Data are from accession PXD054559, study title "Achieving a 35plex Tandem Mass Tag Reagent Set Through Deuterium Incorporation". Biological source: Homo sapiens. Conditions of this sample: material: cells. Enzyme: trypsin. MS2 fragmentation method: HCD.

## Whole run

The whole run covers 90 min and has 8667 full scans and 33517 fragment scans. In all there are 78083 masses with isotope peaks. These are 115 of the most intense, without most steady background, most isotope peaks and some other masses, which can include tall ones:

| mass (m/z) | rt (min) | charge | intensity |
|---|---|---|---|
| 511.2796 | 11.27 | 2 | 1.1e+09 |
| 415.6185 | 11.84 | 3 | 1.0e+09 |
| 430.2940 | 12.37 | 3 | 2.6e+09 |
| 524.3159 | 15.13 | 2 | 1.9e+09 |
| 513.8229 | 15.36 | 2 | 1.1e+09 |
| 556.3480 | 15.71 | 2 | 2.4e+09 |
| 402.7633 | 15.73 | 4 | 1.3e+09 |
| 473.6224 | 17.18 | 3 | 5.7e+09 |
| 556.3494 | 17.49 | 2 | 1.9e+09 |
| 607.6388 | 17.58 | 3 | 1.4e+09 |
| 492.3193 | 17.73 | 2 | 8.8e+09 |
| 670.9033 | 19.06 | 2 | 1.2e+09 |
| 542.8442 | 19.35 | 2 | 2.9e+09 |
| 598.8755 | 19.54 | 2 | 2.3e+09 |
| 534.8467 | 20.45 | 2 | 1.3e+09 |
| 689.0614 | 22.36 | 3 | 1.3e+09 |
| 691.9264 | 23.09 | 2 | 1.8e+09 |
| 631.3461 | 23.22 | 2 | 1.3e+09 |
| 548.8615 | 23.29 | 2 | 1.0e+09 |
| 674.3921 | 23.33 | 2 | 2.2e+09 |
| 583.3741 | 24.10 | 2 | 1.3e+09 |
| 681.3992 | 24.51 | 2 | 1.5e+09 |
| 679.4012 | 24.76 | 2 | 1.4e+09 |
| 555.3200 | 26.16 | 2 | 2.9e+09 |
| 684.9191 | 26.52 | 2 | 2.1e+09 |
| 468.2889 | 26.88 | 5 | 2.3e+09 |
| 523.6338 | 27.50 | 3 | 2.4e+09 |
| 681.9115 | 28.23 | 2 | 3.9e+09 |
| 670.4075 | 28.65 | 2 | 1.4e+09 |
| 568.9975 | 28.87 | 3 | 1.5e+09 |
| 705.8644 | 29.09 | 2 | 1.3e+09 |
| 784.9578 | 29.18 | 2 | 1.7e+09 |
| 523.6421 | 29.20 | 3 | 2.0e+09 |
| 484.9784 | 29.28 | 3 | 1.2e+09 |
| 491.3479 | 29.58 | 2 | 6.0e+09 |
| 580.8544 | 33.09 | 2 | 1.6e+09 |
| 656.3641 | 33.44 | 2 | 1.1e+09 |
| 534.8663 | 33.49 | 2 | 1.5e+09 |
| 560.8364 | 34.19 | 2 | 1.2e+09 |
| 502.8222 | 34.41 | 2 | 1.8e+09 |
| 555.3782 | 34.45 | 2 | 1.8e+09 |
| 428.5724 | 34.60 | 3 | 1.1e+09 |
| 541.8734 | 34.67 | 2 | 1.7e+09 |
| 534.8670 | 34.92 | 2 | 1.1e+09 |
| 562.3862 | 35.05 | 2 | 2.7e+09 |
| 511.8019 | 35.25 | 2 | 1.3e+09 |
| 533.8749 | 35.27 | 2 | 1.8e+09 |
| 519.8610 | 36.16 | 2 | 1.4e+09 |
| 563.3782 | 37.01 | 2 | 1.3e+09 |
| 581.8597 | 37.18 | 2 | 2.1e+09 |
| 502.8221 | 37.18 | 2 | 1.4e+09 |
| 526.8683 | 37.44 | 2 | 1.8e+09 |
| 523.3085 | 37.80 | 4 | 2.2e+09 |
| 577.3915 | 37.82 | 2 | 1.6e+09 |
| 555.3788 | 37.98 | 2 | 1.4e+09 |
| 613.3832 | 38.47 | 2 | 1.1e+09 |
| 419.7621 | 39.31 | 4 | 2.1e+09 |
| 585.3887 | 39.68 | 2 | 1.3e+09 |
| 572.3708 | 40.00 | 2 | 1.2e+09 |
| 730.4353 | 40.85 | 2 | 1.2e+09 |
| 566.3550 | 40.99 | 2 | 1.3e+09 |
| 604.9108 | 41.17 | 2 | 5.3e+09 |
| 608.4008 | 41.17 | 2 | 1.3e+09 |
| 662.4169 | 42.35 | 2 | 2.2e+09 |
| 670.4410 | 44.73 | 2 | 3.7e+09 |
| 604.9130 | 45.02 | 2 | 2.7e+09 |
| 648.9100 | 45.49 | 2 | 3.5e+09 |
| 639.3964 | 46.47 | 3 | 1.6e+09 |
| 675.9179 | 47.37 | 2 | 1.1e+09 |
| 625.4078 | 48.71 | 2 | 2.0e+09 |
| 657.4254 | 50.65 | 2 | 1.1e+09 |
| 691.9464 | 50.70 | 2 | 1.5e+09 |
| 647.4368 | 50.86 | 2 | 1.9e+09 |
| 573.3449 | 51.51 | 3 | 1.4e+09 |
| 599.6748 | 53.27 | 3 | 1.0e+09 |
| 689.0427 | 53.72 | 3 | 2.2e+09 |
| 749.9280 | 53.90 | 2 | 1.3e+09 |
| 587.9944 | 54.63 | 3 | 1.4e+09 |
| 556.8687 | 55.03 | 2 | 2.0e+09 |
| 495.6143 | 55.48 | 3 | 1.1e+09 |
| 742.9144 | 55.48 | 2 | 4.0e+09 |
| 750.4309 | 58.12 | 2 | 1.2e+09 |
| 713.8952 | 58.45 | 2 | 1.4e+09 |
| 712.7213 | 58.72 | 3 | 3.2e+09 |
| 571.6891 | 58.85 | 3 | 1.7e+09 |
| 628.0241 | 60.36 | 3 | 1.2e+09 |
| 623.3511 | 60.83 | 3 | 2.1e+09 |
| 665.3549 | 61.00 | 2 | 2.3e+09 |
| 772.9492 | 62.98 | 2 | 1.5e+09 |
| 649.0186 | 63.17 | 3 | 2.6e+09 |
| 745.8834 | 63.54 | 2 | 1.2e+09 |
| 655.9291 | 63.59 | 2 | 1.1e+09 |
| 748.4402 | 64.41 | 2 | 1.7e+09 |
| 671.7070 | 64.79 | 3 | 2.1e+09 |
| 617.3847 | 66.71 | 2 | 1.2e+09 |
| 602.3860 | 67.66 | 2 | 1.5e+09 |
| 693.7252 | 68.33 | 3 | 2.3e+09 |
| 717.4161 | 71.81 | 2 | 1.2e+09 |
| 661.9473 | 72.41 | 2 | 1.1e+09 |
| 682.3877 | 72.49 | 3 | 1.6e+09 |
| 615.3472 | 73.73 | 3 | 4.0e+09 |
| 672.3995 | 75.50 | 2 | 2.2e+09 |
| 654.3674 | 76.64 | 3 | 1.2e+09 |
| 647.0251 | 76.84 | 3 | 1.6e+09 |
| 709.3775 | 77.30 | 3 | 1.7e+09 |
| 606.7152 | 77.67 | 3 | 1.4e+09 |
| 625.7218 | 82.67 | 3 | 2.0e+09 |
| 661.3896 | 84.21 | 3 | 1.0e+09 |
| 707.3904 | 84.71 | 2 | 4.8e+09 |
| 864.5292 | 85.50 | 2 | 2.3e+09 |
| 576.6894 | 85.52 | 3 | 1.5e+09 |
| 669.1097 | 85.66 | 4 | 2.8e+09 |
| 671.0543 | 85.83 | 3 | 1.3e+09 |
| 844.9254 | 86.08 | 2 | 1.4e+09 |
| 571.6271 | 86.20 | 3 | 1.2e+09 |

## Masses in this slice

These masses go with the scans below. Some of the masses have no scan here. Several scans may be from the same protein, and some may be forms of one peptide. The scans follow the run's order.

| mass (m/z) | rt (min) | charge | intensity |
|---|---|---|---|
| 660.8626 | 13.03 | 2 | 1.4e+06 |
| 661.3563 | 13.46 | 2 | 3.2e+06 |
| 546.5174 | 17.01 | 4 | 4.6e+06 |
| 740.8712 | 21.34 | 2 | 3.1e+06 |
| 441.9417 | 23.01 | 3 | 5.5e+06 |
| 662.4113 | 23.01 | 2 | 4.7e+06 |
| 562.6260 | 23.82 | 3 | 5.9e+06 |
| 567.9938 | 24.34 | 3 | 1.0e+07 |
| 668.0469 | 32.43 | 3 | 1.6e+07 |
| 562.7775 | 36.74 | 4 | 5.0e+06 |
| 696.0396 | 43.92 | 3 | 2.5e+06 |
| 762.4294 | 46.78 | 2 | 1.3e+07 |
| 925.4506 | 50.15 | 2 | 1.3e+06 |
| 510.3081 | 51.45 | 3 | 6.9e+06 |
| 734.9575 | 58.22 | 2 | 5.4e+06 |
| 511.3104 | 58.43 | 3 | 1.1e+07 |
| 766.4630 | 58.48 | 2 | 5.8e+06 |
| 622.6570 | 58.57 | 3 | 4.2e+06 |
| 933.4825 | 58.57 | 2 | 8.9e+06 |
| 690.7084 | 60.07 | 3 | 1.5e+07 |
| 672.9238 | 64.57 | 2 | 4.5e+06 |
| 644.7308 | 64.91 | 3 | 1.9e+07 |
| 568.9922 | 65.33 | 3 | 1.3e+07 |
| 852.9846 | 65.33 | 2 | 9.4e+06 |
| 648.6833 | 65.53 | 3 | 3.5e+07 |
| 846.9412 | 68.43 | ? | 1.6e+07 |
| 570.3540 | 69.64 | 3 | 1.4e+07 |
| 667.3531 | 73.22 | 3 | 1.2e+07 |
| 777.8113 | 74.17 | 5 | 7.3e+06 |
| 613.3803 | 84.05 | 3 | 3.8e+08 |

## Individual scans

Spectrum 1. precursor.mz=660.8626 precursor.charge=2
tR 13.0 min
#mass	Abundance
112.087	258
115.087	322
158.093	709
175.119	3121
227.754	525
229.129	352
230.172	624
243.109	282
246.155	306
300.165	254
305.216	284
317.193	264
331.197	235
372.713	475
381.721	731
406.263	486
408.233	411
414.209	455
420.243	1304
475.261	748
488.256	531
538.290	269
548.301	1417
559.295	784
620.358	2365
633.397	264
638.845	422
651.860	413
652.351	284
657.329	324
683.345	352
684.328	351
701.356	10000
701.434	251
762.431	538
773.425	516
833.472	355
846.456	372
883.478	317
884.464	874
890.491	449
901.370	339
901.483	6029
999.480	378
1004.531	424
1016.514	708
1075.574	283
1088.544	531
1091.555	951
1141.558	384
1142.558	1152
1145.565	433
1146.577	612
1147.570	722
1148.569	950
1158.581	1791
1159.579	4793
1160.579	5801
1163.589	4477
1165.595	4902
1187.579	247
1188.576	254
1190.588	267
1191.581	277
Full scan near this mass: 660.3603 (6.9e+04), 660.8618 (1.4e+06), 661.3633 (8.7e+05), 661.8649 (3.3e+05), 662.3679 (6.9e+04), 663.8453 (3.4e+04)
What each peak is: 901.483: y9 | 175.119: y1 | 548.301: b2 | 420.243: b1 | 884.464: y9-17 | 559.295: y6 | 158.093: y1-17 | 762.431: b4 | 488.256: y5 | 773.425: y8 | 414.209: y4-17 | 890.491: b6 | 1004.531: b7 | 651.860: precursor-18^2+ | 833.472: b5 | 229.129: y2-17 | 883.478: y9-18 | 246.155: y2 | 652.351: precursor-17^2+ | 305.216: whole tag | 1075.574: b8 | 243.109: internal AGN | 633.397: a3 | 317.193: y3 | 112.087: immonium R-17 | 300.165: y3-17
Assignment: [+304.2071]-DQITAGNAAR (confidence 99%)

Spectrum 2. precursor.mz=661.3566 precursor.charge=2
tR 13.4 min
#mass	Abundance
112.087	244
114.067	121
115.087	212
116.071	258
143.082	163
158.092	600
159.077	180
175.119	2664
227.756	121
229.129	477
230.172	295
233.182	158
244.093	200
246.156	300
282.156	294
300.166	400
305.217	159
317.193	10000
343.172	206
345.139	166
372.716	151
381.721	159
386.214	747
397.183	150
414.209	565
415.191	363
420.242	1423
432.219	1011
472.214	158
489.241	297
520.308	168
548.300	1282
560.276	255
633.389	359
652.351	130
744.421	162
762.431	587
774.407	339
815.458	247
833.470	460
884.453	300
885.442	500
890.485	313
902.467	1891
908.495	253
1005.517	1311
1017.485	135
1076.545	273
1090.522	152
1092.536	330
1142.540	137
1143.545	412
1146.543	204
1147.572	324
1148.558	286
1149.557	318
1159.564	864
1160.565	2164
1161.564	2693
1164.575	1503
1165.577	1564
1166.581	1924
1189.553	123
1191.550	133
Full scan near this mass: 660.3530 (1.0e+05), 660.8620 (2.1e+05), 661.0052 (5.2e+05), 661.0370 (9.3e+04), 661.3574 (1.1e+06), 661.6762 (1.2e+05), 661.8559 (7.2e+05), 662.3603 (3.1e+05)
Relative to scan 1, the neutral mass is about 0.99 Da heavier. Recurring here: scan 1's b1, b2, b4, b5, b6, y1, y2 and y3. Moved by the same mass: scan 1's b7 to 1005.517, b8 to 1076.545, y5 to 489.241, y6 to 560.276, y8 to 774.407.
What each peak is: 317.193: y3 | 175.119: y1 | 902.467: y9 | 420.242: b1 | 1005.517: b7 | 548.300: b2 | 432.219: y4 | 158.092: y1-17 | 762.431: b4 | 414.209: y4-18 | 885.442: y9-17 | 229.129: y2-17 | 833.470: b5 | 300.166: y3-17 | 415.191: y4-17 | 633.389: a3 | 774.407: y8 | 890.485: b6 | 884.453: y9-18 | 246.156: y2 | 489.241: y5 | 1076.545: b8 | 560.276: y6 | 815.458: b5-18 | 112.087: immonium R-17 | 115.087: internal AA-28 | 244.093: internal AGN[+0.9840] | 520.308: a2 | 345.139: internal TAGN[+0.9840] | 143.082: internal AA | 744.421: b4-18 | 305.217: whole tag | 472.214: y5-17 | 652.351: precursor-18^2+
Assignment: [+304.2071]-DQITAGN[+0.9840]AAR (confidence 99%)

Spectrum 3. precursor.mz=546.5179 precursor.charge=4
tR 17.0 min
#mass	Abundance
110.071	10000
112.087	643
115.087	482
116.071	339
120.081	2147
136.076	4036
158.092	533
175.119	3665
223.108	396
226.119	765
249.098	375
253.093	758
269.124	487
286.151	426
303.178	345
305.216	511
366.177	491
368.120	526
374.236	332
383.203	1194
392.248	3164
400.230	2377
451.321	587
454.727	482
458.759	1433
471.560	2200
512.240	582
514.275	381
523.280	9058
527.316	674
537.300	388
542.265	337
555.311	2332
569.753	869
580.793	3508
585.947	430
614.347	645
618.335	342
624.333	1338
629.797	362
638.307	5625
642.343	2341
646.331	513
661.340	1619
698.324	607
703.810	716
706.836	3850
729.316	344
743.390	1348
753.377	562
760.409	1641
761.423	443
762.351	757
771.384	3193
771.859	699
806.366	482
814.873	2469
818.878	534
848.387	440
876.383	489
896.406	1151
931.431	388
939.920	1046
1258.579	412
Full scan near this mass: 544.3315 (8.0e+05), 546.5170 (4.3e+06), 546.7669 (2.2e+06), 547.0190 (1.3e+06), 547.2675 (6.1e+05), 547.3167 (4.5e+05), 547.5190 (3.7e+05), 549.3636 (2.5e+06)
What each peak is: 110.071: immonium H | 523.280: y8^2+ | 638.307: y10^2+ | 136.076: immonium Y | 706.836: y11^2+ | 175.119: y1 | 580.793: y9^2+ | 771.384: b4 | 392.248: b1 | 814.873: y13^2+ | 400.230: y3 | 642.343: b3 | 555.311: b2 | 471.560: y11^3+ | 120.081: immonium F | 760.409: y6 | 661.340: y5 | 458.759: y7^2+ | 743.390: y6-17 | 624.333: b3-18 | 383.203: y3-17 | 896.406: y14^2+ | 569.753: b7^2+ | 226.119: internal PQ | 253.093: internal HD | 762.351: y12-18^2+ | 703.810: b9-17^2+ | 527.316: a2 | 614.347: a3 | 112.087: immonium R-17 | 698.324: y11-17^2+ | 512.240: b6^2+ | 753.377: b4-18 | 818.878: b11^2+ | 158.092: y1-17 | 368.120: internal HDD | 305.216: whole tag | 806.366: y13-17^2+ | 454.727: b5^2+ | 286.151: y2-17 | 1258.579: y10-17 | 537.300: b2-18 | 514.275: y8-18^2+ | 629.797: y10-17^2+ | 303.178: y2
Assignment: [+304.2071]-SYSEHDDERVNFPQR (confidence 99%)

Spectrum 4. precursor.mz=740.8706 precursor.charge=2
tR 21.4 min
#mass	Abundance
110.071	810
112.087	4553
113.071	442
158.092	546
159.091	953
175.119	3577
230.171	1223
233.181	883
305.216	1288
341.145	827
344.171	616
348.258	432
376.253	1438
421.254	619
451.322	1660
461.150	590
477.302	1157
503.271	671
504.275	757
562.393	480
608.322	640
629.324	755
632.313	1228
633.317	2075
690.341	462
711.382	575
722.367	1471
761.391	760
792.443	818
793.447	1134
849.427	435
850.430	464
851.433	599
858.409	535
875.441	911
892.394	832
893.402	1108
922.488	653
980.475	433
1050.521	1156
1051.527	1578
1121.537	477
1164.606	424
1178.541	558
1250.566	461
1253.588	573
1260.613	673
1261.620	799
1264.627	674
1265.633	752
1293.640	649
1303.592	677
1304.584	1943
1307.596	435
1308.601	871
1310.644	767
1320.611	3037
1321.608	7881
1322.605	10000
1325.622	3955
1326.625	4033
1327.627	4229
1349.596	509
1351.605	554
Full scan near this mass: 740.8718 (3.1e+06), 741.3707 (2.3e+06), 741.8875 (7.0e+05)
What each peak is: 112.087: immonium R-17 | 175.119: y1 | 305.216: whole tag | 632.313: y5 | 159.091: immonium W | 503.271: y4 | 344.171: y2-17 | 158.092: y1-17 | 850.430: b6 M+1 | 849.427: b6
Assignment: [+304.2071]-GVEGSDEAAWR (confidence 90%)

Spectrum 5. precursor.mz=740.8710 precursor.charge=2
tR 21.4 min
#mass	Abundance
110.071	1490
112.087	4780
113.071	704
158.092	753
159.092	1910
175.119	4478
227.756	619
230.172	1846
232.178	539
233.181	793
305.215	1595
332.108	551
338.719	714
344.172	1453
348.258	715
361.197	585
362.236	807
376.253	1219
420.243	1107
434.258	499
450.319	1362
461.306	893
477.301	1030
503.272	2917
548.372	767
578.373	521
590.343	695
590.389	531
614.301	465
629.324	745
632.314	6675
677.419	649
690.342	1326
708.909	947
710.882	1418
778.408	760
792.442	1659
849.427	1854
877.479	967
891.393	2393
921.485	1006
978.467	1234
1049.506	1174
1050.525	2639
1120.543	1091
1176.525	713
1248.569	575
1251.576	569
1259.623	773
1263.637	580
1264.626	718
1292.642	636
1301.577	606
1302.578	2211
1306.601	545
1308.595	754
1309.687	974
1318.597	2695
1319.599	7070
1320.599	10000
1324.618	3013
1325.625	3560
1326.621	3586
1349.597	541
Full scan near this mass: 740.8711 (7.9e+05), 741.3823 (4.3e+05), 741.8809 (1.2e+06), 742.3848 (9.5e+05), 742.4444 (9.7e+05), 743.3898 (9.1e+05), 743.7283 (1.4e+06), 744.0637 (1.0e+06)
The same precursor as scan 4 and at about the same time. The peaks in common include scan 4's b6, y1, y4 and y5.
What each peak is: 632.314: y5 | 112.087: immonium R-17 | 175.119: y1 | 503.272: y4 | 891.393: y8 | 159.092: immonium W | 849.427: b6 | 305.215: whole tag | 344.172: y2-17 | 978.467: b7 | 1049.506: b8 | 1120.543: b9 | 461.306: b2 | 362.236: b1 | 158.092: y1-17 | 590.343: b3 | 361.197: y2 | 332.108: internal SDE | 614.301: y5-18
Assignment: [+304.2071]-GVEGSDEAAWR (confidence 99%)

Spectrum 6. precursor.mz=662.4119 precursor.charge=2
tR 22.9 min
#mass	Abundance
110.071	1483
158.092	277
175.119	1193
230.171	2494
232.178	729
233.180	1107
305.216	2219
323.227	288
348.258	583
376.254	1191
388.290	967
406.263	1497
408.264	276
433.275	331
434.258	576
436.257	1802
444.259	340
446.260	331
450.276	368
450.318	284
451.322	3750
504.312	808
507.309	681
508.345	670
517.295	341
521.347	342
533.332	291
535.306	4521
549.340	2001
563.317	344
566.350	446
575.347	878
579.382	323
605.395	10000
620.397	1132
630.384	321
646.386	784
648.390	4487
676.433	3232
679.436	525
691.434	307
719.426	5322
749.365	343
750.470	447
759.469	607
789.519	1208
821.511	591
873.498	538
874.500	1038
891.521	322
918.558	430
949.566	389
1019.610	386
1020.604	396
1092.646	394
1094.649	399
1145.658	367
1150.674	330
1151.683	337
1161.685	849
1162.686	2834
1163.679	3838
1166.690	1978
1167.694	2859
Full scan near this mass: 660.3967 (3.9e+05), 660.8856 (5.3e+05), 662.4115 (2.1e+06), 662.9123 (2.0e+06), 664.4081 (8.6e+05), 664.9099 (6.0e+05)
What each peak is: 605.395: y3 | 719.426: b4 | 535.306: b2 | 648.390: b3 | 451.322: y1 | 676.433: y4 | 305.216: whole tag | 406.263: b1 | 789.519: y5 | 620.397: a3 | 507.309: a2 | 508.345: y2 | 873.498: b6 | 918.558: y6 | 517.295: b2-18 | 630.384: b3-18 | 691.434: a4
Assignment: [+304.2071]-TEIAPGK[+304.2071] (confidence 99%)

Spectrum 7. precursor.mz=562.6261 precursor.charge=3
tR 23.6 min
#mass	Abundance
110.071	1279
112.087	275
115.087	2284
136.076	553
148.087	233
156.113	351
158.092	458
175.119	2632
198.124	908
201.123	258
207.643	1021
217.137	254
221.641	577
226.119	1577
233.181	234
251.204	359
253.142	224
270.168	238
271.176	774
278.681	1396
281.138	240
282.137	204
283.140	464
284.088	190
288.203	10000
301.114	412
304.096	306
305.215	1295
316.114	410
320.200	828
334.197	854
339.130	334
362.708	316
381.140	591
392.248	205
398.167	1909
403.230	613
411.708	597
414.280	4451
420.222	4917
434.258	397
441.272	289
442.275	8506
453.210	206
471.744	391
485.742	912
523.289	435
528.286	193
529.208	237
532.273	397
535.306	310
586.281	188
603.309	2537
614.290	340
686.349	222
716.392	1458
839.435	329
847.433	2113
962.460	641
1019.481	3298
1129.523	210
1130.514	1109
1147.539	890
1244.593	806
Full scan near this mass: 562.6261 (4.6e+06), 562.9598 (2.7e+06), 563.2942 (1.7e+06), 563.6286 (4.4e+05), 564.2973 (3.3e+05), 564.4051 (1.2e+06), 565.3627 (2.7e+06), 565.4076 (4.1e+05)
What each peak is: 288.203: y2 | 442.275: b1 | 420.222: b5^2+ | 414.280: a1 | 1019.481: y9 | 175.119: y1 | 603.309: y5 | 847.433: y7 | 398.167: internal PQGD | 226.119: internal PQ | 716.392: y6 | 305.215: whole tag | 110.071: immonium H | 1130.514: y10-17 | 485.742: b6^2+ | 198.124: internal PQ-28 | 1147.539: y10 | 334.197: b3^2+ | 1244.593: y11 | 271.176: y2-17 | 962.460: y8 | 403.230: y3 | 411.708: b5-17^2+ | 221.641: b1^2+ | 283.140: internal PQG | 158.092: y1-17 | 301.114: internal QGD | 316.114: internal AED | 532.273: y4 | 614.290: y11-17^2+ | 839.435: b5 | 362.708: b4^2+ | 304.096: internal GDM | 112.087: immonium R-17 | 270.168: b2^2+ | 529.208: internal PQGDM | 1129.523: y10-18 | 586.281: y5-17
Assignment: [+304.2071]-HPQGDMIAEDIR (confidence 99%)

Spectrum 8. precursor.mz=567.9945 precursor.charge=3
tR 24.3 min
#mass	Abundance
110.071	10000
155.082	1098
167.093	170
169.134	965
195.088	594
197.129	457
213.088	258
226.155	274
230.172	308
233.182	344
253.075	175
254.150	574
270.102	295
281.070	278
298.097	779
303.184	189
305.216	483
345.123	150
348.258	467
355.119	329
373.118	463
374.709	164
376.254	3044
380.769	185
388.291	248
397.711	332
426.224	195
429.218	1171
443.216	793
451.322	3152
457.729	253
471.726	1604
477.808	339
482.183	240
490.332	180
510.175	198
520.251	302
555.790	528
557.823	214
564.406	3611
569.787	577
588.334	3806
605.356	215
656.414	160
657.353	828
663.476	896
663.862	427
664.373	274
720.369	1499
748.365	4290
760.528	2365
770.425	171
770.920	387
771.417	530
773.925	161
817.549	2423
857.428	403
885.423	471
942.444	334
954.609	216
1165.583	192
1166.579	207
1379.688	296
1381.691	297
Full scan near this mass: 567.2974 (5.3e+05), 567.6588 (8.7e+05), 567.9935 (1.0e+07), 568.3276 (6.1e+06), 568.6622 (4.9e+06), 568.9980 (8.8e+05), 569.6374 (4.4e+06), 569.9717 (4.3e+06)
What each peak is: 110.071: immonium H | 748.365: b4 | 588.334: b3 | 564.406: y2 | 451.322: y1 | 376.254: b1 | 817.549: y5 | 760.528: y4 | 471.726: b6^2+ | 720.369: a4 | 155.082: internal GP | 169.134: internal PV-28 | 663.476: y3 | 443.216: b5^2+ | 298.097: internal C[+57.0215]H | 195.088: internal HG | 569.787: b8^2+ | 254.150: internal GPV | 305.216: whole tag | 885.423: b5 | 348.258: a1 | 373.118: internal PDC[+57.0215] | 197.129: internal PV | 663.862: y9^2+ | 857.428: a5 | 477.808: y6^2+ | 942.444: b6 | 355.119: internal C[+57.0215]HG | 520.251: b7^2+ | 270.102: internal C[+57.0215]H-28 | 213.088: internal PD | 954.609: y6 | 557.823: y7^2+ | 510.175: internal PDC[+57.0215]H | 380.769: y4^2+ | 167.093: internal HG-28
Assignment: [+304.2071]-APDC[+57.0215]HGPVLK[+304.2071] (confidence 99%)

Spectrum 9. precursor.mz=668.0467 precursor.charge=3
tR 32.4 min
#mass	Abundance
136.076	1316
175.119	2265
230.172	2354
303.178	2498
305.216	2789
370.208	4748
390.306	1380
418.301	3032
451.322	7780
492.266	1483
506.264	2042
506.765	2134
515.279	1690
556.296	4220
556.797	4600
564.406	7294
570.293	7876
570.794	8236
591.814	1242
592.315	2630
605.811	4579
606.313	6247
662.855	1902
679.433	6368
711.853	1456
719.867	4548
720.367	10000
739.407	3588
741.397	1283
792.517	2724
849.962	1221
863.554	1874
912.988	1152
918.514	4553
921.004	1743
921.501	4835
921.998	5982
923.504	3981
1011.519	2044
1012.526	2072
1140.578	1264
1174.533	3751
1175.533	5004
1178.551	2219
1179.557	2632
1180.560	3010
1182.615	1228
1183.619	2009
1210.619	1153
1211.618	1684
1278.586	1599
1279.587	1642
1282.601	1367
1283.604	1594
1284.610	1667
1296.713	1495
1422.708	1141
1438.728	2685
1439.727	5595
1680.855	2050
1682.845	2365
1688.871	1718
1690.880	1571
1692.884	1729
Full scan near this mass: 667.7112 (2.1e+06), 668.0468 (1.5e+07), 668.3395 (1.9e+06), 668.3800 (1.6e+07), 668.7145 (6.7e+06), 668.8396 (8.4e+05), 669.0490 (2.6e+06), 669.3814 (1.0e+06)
What each peak is: 570.794: b7^2+ M+1 | 570.293: b7^2+ | 451.322: y1 | 564.406: y2 | 679.433: y3 | 606.313: b8^2+ M+1 | 370.208: b3^2+ | 605.811: b8^2+ | 719.867: b10^2+ | 739.407: b3 | 305.216: whole tag | 792.517: y4 | 1438.728: b10 | 506.765: b6^2+ M+1 | 1012.526: b6 M+1 | 1011.519: b6 | 506.264: b6^2+ | 863.554: y5 | 1211.618: b8 M+1 | 136.076: immonium Y | 1182.615: a8 | 1210.619: b8
Assignment: [+304.2071]-RYDGSQQALDLK[+304.2071] (confidence 99%)

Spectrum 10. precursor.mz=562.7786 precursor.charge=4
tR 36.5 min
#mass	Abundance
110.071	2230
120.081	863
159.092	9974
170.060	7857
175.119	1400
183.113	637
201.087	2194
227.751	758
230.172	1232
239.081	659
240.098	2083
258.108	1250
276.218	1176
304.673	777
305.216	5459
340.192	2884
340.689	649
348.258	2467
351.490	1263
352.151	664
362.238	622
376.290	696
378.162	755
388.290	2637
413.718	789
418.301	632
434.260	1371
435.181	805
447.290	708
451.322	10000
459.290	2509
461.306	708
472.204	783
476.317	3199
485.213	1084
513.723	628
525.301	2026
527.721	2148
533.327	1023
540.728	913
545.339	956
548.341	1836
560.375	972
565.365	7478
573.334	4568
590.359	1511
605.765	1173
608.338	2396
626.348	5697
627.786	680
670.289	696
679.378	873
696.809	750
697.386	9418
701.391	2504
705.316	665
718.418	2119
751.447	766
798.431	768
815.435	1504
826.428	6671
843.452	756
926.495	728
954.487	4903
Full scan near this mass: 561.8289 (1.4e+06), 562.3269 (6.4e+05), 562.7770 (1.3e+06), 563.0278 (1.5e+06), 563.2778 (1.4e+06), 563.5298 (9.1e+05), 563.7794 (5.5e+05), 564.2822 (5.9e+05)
What each peak is: none made
Assignment: no reliable match

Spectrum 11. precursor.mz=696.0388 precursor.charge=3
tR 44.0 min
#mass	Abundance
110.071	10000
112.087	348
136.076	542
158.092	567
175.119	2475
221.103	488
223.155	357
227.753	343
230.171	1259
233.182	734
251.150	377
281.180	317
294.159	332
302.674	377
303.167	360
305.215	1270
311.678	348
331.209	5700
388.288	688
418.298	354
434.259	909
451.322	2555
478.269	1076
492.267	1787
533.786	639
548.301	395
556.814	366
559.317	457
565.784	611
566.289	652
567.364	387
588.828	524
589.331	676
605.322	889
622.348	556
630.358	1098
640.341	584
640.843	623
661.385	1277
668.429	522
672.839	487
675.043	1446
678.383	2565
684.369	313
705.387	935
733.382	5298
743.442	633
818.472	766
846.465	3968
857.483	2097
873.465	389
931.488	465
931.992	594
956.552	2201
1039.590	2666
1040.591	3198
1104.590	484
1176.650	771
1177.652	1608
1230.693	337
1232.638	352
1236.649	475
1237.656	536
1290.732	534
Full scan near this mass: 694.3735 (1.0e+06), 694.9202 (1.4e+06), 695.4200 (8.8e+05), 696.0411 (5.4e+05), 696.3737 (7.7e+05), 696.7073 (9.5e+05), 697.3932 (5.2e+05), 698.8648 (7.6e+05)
What each peak is: 110.071: immonium H | 331.209: y3 | 733.382: b4 | 846.465: b5 | 1040.591: y10-64 M+1 | 1039.590: y10-64 | 175.119: y1 | 956.552: y9 | 857.483: y8 | 492.267: b6^2+ | 305.215: whole tag | 630.358: y6 | 705.387: a4 | 434.259: b1 | 605.322: b3 | 1176.650: y11-64 | 818.472: a5 | 566.289: b7^2+ M+1 | 743.442: y7 | 565.784: b7^2+ | 158.092: y1-17 | 559.317: y5 | 548.301: b2 | 251.150: internal LH | 223.155: internal LH-28 | 112.087: immonium R-17
Assignment: [+304.2071]-ENGQLHM[+15.9949]VNLALDGVR (confidence 99%)

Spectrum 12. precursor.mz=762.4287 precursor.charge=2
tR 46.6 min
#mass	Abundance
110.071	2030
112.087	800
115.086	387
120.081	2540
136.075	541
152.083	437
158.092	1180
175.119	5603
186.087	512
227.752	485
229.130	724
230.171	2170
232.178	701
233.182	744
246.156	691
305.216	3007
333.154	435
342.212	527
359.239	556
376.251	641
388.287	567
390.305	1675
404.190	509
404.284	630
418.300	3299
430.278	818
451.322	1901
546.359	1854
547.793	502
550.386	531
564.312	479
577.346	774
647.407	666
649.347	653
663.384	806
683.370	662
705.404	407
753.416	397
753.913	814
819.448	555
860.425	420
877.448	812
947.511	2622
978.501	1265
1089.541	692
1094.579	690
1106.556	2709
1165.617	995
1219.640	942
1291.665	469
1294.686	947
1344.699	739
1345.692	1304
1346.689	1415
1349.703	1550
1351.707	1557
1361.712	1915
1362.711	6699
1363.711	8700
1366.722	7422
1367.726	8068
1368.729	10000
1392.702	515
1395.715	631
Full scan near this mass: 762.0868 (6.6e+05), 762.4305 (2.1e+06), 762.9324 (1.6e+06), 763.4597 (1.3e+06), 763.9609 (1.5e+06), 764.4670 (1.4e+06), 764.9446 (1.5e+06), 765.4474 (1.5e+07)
What each peak is: 175.119: y1 | 418.300: b1 | 305.216: whole tag | 1106.556: y10 | 947.511: b6 | 120.081: immonium F | 546.359: b2 | 390.305: a1 | 978.501: y9 | 158.092: y1-17 | 1165.617: b8 | 430.278: y4 | 753.913: precursor-17^2+ | 877.448: y8 | 112.087: immonium R-17 | 577.346: y5 | 229.130: y2-17 | 1089.541: y10-17 | 246.156: y2 | 1094.579: b7 | 647.407: b3 | 359.239: y3 | 819.448: b5 | 342.212: y3-17 | 404.190: internal GQFA | 333.154: internal GQF | 860.425: y8-17 | 705.404: y6 | 753.416: precursor-18^2+
Assignment: [+304.2071]-LQTDGQFALAR (confidence 99%)

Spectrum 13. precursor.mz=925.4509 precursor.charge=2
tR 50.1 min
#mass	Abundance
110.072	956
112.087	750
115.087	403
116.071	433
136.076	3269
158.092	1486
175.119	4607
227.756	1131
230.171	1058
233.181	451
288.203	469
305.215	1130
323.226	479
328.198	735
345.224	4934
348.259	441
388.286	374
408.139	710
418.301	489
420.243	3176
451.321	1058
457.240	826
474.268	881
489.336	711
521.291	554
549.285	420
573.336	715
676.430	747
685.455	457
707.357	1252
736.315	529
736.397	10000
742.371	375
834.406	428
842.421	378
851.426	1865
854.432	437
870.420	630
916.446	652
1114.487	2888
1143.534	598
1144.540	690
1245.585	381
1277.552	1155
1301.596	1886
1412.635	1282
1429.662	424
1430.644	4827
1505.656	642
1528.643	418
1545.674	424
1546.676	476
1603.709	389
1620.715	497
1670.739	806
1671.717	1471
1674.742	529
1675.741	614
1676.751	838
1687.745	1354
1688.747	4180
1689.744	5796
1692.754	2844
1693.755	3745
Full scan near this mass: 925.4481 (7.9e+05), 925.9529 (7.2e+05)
What each peak is: 736.397: y6 | 345.224: y3 | 1430.644: y12 | 175.119: y1 | 136.076: immonium Y | 420.243: b1 | 1114.487: b7 | 1301.596: y11 | 851.426: y7 | 158.092: y1-17 | 1412.635: y12-18 | 707.357: b4 | 1277.552: b8 | 305.215: whole tag | 474.268: y4 | 457.240: y4-17 | 112.087: immonium R-17 | 328.198: y3-17 | 573.336: y5 | 408.139: internal YED | 1144.540: y9 M+1 | 916.446: precursor-18^2+ | 1505.656: b10 | 870.420: b5 | 1143.534: y9 | 521.291: a2 | 288.203: y2 | 834.406: y7-17 | 549.285: b2 | 842.421: a5
Assignment: [+304.2071]-DQ[+0.9840]GTYEDYVEGLR (confidence 90%)

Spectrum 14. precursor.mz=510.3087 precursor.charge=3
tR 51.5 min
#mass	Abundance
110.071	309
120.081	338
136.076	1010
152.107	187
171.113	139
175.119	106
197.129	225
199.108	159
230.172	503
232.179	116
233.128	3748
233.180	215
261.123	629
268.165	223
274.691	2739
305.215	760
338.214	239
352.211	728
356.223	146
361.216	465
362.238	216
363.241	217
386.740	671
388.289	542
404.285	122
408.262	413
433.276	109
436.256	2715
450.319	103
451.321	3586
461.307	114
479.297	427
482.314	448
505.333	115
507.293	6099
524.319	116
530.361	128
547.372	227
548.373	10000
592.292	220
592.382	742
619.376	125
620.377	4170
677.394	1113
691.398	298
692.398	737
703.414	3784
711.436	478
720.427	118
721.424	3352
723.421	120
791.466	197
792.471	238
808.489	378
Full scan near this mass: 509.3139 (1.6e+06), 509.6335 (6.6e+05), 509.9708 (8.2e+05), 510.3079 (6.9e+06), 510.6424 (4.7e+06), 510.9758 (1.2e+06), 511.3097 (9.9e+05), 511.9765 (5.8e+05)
What each peak is: 548.373: y2 | 507.293: b2 | 620.377: b3 | 703.414: b4-18 | 233.128: internal PY-28 | 451.321: y1 | 721.424: b4 | 274.691: y2^2+ | 436.256: b1 | 136.076: immonium Y | 305.215: whole tag | 592.382: a3 | 261.123: internal PY | 711.436: y3 | 479.297: a2 | 408.262: a1 | 808.489: y4 | 791.466: y4-17 | 199.108: internal TP | 356.223: y3^2+ | 171.113: internal TP-28 | 530.361: y2-18
Assignment: [+304.2071]-MALTPYPK[+304.2071] (confidence 99%)

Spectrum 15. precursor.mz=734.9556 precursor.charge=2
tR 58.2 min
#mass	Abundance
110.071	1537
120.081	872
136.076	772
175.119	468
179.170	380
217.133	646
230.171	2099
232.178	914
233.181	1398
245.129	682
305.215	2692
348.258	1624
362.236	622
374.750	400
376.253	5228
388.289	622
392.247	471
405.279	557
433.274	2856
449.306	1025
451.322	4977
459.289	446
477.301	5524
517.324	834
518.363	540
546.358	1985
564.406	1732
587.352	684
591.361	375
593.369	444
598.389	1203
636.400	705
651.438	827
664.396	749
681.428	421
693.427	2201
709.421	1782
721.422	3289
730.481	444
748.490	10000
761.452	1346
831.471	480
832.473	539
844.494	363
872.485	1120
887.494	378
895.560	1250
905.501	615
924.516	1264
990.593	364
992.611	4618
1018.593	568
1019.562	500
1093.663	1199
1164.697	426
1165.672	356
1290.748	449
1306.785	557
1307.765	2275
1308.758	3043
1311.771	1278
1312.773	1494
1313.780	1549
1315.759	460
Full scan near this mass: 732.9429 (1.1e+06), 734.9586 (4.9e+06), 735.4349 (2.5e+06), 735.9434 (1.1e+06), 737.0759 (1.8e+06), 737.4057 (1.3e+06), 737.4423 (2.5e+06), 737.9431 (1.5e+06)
What each peak is: 748.490: y4 | 477.301: b2 | 376.253: b1 | 451.322: y1 | 992.611: y6 | 721.422: b4 | 305.215: whole tag | 693.427: a4 | 546.358: a3 | 564.406: y2 | 348.258: a1 | 895.560: y5 | 1093.663: y7 | 449.306: a2 | 120.081: immonium F | 651.438: y3 | 245.129: internal PF | 217.133: internal PF-28 | 905.501: b6 | 1018.593: b7 | 459.289: b2-18 | 730.481: y4-18 | 374.750: y4^2+ | 887.494: b6-18 | 990.593: a7
Assignment: [+304.2071]-ATPFPSLK[+304.2071] (confidence 99%)
Probable second peptide in the scan: [+304.2071]-GAIYYFK[+304.2071], charge 2, m/z 735.44; its peaks: 433.274: b2 | 598.389: y2 | 709.421: b4 | 761.452: y3 | 872.485: b5 | 924.516: y4 | 1019.562: b6

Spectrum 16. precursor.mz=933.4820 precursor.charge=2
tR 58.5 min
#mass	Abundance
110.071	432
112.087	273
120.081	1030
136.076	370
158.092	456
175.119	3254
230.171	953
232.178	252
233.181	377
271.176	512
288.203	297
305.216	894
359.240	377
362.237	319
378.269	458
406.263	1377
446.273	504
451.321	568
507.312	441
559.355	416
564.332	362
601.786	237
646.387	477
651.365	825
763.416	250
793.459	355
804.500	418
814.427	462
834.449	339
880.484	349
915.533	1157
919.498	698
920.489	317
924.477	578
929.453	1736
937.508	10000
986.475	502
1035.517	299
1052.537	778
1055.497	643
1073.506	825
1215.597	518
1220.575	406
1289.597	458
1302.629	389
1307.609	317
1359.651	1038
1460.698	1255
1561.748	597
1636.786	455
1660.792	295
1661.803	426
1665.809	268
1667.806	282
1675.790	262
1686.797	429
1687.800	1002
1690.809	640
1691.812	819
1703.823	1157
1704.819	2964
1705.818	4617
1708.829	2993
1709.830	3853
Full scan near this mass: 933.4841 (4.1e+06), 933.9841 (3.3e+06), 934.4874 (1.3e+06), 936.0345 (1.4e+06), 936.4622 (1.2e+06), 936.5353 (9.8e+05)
What each peak is: 937.508: y9 | 175.119: y1 | 929.453: b6 | 406.263: b1 | 1460.698: y14 | 1359.651: y13 | 120.081: immonium F | 305.216: whole tag | 651.365: b4 | 1073.506: b8 | 1052.537: y10 | 919.498: y9-18 | 1055.497: b8-18 | 924.477: precursor-18^2+ | 1215.597: y11 | 271.176: y2-17 | 446.273: y4 | 986.475: b7 | 646.387: y6 | 814.427: b5 | 378.269: a1 | 1289.597: b10-18 | 158.092: y1-17 | 507.312: b2 | 559.355: y5 | 1220.575: b9 | 1302.629: y12 | 359.240: y3 | 136.076: immonium Y | 564.332: b3 | 793.459: y7 | 880.484: y8 | 920.489: y9-17 | 1307.609: b10 | 1035.517: y10-17 | 288.203: y2 | 112.087: immonium R-17
Assignment: [+304.2071]-TTGSYDGSFSLSALR (confidence 99%)

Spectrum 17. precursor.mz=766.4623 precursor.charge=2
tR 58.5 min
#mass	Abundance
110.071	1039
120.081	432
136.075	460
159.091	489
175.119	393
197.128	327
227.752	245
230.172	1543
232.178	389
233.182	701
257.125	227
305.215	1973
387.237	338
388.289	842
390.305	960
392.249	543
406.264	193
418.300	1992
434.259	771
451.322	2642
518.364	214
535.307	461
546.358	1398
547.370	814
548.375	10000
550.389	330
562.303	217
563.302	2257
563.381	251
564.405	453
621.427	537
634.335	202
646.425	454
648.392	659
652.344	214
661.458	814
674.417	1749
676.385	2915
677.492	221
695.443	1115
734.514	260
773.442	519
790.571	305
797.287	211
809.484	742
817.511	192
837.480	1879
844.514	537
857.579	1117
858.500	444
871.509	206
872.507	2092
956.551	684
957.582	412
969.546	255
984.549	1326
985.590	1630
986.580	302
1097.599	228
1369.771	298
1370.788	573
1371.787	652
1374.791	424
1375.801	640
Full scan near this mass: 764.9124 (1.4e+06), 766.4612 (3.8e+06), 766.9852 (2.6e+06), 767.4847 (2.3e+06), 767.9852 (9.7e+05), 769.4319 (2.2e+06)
What each peak is: 548.375: y2 | 451.322: y1 | 418.300: b1 | 305.215: whole tag | 837.480: b4 | 674.417: b3 | 546.358: b2 | 984.549: b5 | 695.443: y3 | 390.305: a1 | 809.484: a4 | 956.551: a5 | 136.075: immonium Y | 646.425: a3 | 858.500: y4 | 120.081: immonium F | 969.546: y5-17 | 1097.599: y6-17 | 257.125: internal QQ | 518.364: a2
Assignment: [+304.2071]-LQQYFPK[+304.2071] (confidence 99%)
Probable second peptide in the scan: [+304.2071]-EELPVIPK[+304.2071], charge 2, m/z 766.98; its peaks: 563.302: b2 | 661.458: y3 | 676.385: b3 | 773.442: b4 | 857.579: y5 | 872.507: b5 | 985.590: b6

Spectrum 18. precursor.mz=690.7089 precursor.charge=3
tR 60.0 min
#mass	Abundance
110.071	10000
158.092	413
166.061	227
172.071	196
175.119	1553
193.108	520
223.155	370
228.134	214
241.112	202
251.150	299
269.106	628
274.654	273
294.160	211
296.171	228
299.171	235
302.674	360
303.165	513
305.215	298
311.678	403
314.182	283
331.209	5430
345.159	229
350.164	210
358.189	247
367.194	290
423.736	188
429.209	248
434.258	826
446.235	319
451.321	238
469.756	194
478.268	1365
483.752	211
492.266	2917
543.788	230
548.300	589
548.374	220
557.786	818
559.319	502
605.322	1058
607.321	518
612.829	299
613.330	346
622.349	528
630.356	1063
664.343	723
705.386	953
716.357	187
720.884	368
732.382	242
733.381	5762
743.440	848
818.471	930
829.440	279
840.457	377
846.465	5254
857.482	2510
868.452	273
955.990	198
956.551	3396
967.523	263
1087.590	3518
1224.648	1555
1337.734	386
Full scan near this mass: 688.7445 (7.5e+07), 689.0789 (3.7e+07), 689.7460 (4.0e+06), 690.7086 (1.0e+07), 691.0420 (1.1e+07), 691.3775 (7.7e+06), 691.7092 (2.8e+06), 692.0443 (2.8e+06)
Compared with scan 11, this peptide measures about 15.99 Da lighter. Recurring here: scan 11's b6^2+, y1, y3, y5, y6, y7, y8 and y9. Shifted by that mass, divided by the ion's charge: scan 11's b7^2+ to 557.786.
What each peak is: 110.071: immonium H | 733.381: b4 | 331.209: y3 | 846.465: b5 | 1087.590: y10 | 956.551: y9 | 492.266: b6^2+ | 857.482: y8 | 1224.648: y11 | 175.119: y1 | 630.356: y6 | 605.322: b3 | 705.386: a4 | 818.471: a5 | 743.440: y7 | 434.258: b1 | 557.786: b7^2+ | 664.343: b9^2+ | 269.106: internal HM | 548.300: b2 | 607.321: b8^2+ | 559.319: y5 | 158.092: y1-17 | 1337.734: y12 | 840.457: y8-17 | 223.155: internal LH-28 | 720.884: b10^2+ | 613.330: y6-17 | 446.235: y4 | 251.150: internal LH | 612.829: y11^2+ | 305.215: whole tag | 314.182: y3-17 | 829.440: b5-17 | 429.209: y4-17 | 299.171: internal GQL | 345.159: internal MVN | 228.134: internal NL | 483.752: b6-17^2+ | 241.112: internal HM-28 | 172.071: internal NG | 716.357: b4-17
Assignment: [+304.2071]-ENGQLHMVNLALDGVR (confidence 99%)

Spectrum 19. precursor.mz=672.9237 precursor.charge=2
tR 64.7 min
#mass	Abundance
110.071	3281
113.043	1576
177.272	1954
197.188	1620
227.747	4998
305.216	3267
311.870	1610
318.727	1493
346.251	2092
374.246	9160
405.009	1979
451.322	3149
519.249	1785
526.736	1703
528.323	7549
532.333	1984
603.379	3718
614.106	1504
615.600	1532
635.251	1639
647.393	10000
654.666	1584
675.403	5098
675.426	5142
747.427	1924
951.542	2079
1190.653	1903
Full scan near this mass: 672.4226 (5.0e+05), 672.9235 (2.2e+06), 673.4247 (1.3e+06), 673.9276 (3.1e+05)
What each peak is: none made
Assignment: not identified

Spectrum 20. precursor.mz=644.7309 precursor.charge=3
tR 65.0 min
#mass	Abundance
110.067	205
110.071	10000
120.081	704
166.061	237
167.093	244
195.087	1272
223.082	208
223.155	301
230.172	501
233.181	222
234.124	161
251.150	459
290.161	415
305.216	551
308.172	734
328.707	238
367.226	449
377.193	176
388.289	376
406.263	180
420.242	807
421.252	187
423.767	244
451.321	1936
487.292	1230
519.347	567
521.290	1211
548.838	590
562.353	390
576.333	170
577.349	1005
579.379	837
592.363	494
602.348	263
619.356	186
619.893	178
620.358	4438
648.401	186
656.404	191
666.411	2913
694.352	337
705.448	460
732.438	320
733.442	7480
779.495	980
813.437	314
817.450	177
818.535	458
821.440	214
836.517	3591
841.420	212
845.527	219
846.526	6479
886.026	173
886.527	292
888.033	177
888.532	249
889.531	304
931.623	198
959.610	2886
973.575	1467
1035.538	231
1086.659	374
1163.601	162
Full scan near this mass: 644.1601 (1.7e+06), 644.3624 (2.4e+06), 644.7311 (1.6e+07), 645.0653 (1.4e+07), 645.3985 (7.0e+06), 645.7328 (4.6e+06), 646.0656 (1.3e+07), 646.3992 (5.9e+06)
What each peak is: 110.071: immonium H | 733.442: b4 | 846.526: b5 | 620.358: b3 | 836.517: y5 | 666.411: y3 | 959.610: b6 | 451.321: y1 | 973.575: y6 | 195.087: internal HG | 487.292: y6^2+ | 521.290: b2 | 577.349: b8^2+ | 779.495: y4 | 579.379: y2 | 420.242: b1 | 308.172: internal LHG | 548.838: b7^2+ | 305.216: whole tag | 592.363: a3 | 705.448: a4 | 251.150: internal LH | 818.535: a5 | 562.353: y2-17 | 1086.659: y7 | 732.438: b11-18^2+ | 223.155: internal LH-28 | 602.348: b3-18 | 167.093: internal HG-28 | 648.401: y3-18
Assignment: [+304.2071]-DTVLLLHGLSQK[+304.2071] (confidence 99%)

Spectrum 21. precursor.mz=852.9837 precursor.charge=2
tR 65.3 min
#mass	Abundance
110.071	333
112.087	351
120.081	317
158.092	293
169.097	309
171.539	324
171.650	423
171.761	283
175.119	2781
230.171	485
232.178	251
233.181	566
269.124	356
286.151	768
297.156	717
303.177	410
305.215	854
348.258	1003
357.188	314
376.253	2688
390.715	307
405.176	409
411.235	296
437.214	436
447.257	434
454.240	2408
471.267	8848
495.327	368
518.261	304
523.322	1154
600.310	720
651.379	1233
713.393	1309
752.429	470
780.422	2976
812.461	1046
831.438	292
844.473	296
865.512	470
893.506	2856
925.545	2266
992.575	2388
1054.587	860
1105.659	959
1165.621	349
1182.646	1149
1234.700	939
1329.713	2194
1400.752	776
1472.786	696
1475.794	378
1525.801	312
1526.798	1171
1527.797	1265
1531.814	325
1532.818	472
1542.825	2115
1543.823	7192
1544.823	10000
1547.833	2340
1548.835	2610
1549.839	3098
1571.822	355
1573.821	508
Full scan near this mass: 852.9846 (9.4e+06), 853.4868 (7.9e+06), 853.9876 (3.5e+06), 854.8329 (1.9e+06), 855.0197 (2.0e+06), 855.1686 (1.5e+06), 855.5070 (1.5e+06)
What each peak is: 471.267: y4 | 780.422: b4 | 893.506: b5 | 175.119: y1 | 376.253: b1 | 454.240: y4-17 | 992.575: b6 | 925.545: y8 | 1329.713: y11 | 713.393: y6 | 651.379: b3 | 523.322: b2 | 1182.646: y10 | 812.461: y7 | 348.258: a1 | 1105.659: b7 | 1234.700: b8 | 1054.587: y9 | 305.215: whole tag | 286.151: y2-17 | 600.310: y5 | 297.156: internal PAQ | 752.429: a4 | 865.512: a5 | 303.177: y2 | 405.176: internal FQE | 495.327: a2 | 112.087: immonium R-17 | 1165.621: y10-17 | 120.081: immonium F | 357.188: y3-17 | 169.097: internal PA | 518.261: internal FQEL | 844.473: precursor-17^2+ | 158.092: y1-17
Assignment: [+304.2071]-AFQELVLEPAQR (confidence 99%)

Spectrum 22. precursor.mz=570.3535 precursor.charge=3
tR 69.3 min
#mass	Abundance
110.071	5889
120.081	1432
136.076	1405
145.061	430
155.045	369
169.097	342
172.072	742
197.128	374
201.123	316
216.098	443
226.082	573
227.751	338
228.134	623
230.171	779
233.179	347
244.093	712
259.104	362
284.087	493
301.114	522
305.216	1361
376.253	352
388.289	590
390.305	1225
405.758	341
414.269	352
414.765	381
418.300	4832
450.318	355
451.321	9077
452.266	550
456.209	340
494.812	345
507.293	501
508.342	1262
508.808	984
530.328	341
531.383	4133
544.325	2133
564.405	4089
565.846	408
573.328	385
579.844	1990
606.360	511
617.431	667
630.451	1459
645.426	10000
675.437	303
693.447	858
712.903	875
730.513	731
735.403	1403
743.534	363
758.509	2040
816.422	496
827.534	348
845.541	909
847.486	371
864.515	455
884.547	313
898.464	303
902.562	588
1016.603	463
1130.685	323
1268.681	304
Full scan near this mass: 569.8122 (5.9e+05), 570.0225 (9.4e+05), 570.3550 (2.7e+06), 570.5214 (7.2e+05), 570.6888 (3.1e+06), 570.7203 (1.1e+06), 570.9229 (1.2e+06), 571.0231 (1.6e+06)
What each peak is: 645.426: b3 | 451.321: y1 | 418.300: b1 | 531.383: b2 | 564.405: y2 | 758.509: b4 | 305.216: whole tag | 390.305: a1 | 845.541: b5 | 693.447: y3 | 172.072: internal GN | 730.513: a4 | 244.093: internal NE | 617.431: a3 | 228.134: internal LN | 902.562: b6 | 226.082: internal NE-18 | 301.114: internal GNE | 1016.603: b7 | 864.515: y5 | 216.098: internal NE-28 | 145.061: internal SG | 847.486: y5-17 | 259.104: internal SGN | 827.534: b5-18 | 201.123: internal LS | 884.547: b6-18 | 675.437: y3-18
Assignment: [+304.2071]-ILNLSGNELK[+304.2071] (confidence 99%)

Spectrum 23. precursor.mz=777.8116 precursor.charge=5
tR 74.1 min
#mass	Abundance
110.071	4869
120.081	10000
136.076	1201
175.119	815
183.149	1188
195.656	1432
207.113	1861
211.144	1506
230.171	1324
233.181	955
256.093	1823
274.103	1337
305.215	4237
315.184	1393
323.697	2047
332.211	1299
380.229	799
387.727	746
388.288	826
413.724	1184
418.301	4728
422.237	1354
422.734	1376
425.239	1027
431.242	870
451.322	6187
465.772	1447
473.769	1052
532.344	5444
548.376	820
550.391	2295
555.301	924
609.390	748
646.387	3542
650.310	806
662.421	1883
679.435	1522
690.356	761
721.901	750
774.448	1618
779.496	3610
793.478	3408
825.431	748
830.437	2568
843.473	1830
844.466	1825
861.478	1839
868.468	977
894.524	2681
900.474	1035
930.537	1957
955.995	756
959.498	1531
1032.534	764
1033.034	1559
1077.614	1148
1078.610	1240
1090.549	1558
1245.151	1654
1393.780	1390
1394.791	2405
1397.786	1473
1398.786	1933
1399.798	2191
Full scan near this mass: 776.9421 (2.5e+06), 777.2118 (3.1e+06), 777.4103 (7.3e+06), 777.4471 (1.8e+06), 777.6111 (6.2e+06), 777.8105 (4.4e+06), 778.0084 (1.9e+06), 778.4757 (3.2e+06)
What each peak is: 120.081: immonium F | 451.322: y1 | 532.344: b2 | 110.071: immonium H | 418.301: b1 | 305.215: whole tag | 646.387: b3 | 793.478: y4 | 830.437: y18^3+ | 550.391: y2 | 930.537: y5 | 861.478: b5 | 843.473: b5-18 | 256.093: internal GTD-18 | 1245.151: y18^2+ | 774.448: b4 | 1033.034: y14^2+ | 1090.549: y15^2+ | 679.435: y3 | 211.144: internal LP | 465.772: y5^2+ | 274.103: internal GTD | 1078.610: y6 M+1 | 183.149: internal LP-28 | 1077.614: y6 | 900.474: y12^2+ | 425.239: internal PLVD | 955.995: y13-17^2+ | 721.901: y9^2+
Assignment: [+304.2071]-LNNQSFGTDLPLVDHQVEEHN[+0.9840]IFHNEVK[+304.2071] as its M+2 isotope (confidence 65%) / [+304.2071]-LNNQSFGTDLPLVDHQVEEHNIFHNEVK[+304.2071] as its M+3 isotope (confidence 25%)

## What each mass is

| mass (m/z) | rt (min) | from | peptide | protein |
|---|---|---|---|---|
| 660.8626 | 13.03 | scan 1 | [+304.2071]-DQITAGNAAR | PAICS |
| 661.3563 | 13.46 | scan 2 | [+304.2071]-DQITAGN[+0.9840]AAR | PAICS |
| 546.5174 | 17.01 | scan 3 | [+304.2071]-SYSEHDDERVNFPQR | NXF1 |
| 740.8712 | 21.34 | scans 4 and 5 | [+304.2071]-GVEGSDEAAWR | NBEAL2 |
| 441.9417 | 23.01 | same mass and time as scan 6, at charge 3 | [+304.2071]-TEIAPGK[+304.2071] | NDST1 |
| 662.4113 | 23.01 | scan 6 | [+304.2071]-TEIAPGK[+304.2071] | NDST1 |
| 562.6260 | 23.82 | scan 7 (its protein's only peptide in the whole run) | [+304.2071]-HPQGDMIAEDIR | PPL (rests on one peptide) |
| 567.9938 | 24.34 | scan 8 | [+304.2071]-APDC[+57.0215]HGPVLK[+304.2071] | LRRC42 |
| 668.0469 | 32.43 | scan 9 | [+304.2071]-RYDGSQQALDLK[+304.2071] | NXF1 |
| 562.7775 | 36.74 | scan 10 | not assigned | - |
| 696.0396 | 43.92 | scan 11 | [+304.2071]-ENGQLHM[+15.9949]VNLALDGVR | LRRC42 |
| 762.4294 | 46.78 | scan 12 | [+304.2071]-LQTDGQFALAR | SPG11 |
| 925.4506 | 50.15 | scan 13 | [+304.2071]-DQ[+0.9840]GTYEDYVEGLR | MYL6 |
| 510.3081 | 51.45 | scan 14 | [+304.2071]-MALTPYPK[+304.2071] | SPG11 |
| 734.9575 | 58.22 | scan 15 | [+304.2071]-ATPFPSLK[+304.2071] | MADD |
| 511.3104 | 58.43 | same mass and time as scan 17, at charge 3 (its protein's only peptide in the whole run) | [+304.2071]-LQQYFPK[+304.2071] | USP48 (rests on one peptide) |
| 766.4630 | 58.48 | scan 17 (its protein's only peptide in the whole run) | [+304.2071]-LQQYFPK[+304.2071] | USP48 (rests on one peptide) |
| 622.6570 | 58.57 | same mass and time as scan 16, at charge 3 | [+304.2071]-TTGSYDGSFSLSALR | ATRIP |
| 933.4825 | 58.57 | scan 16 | [+304.2071]-TTGSYDGSFSLSALR | ATRIP |
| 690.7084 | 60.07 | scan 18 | [+304.2071]-ENGQLHMVNLALDGVR | LRRC42 |
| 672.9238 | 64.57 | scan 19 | not assigned | - |
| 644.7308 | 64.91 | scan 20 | [+304.2071]-DTVLLLHGLSQK[+304.2071] | ATRIP |
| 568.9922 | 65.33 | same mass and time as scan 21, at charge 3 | [+304.2071]-AFQELVLEPAQR | NBEAL2 |
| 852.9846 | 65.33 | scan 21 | [+304.2071]-AFQELVLEPAQR | NBEAL2 |
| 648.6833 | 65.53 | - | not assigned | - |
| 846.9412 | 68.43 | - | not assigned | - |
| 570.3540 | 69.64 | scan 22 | [+304.2071]-ILNLSGNELK[+304.2071] | NXF1 |
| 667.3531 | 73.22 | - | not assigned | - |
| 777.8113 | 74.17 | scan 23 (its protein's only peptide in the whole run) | [+304.2071]-LNNQSFGTDLPLVDHQVEEHN[+0.9840]IFHNEVK[+304.2071] as its M+2 isotope (uncertain) | PPL (rests on one peptide) |
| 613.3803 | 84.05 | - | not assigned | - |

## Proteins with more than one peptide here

- Scans 3, 9 and 22: 3 peptides of Nuclear RNA export factor 1 (NXF1, Q9UBU9). These scans cover residues 7-21, 219-230 and 295-304 of its 619 residues.
- Scans 4, 5 and 21: 2 peptides of Neurobeachin-like protein 2 (NBEAL2, Q6ZNJ1). These scans cover residues 1457-1467 and 1765-1776 of its 2754 residues.
- Scans 7 and 23: 2 peptides of Periplakin (PPL, O60437). These scans cover residues 97-108 and 149-176 of its 1756 residues.
- Scans 8, 11 and 18: 2 peptides of Leucine-rich repeat-containing protein 42 (LRRC42, Q9Y546). These scans cover residues 20-35 and 370-379 of its 428 residues.
- Scans 12 and 14: 2 peptides of Spatacsin (SPG11, Q96JI7). These scans cover residues 1118-1125 and 1680-1690 of its 2443 residues.
- Scans 16 and 20: 2 peptides of ATR-interacting protein (ATRIP, Q8WXE1). These scans cover residues 362-376 and 722-733 of its 791 residues.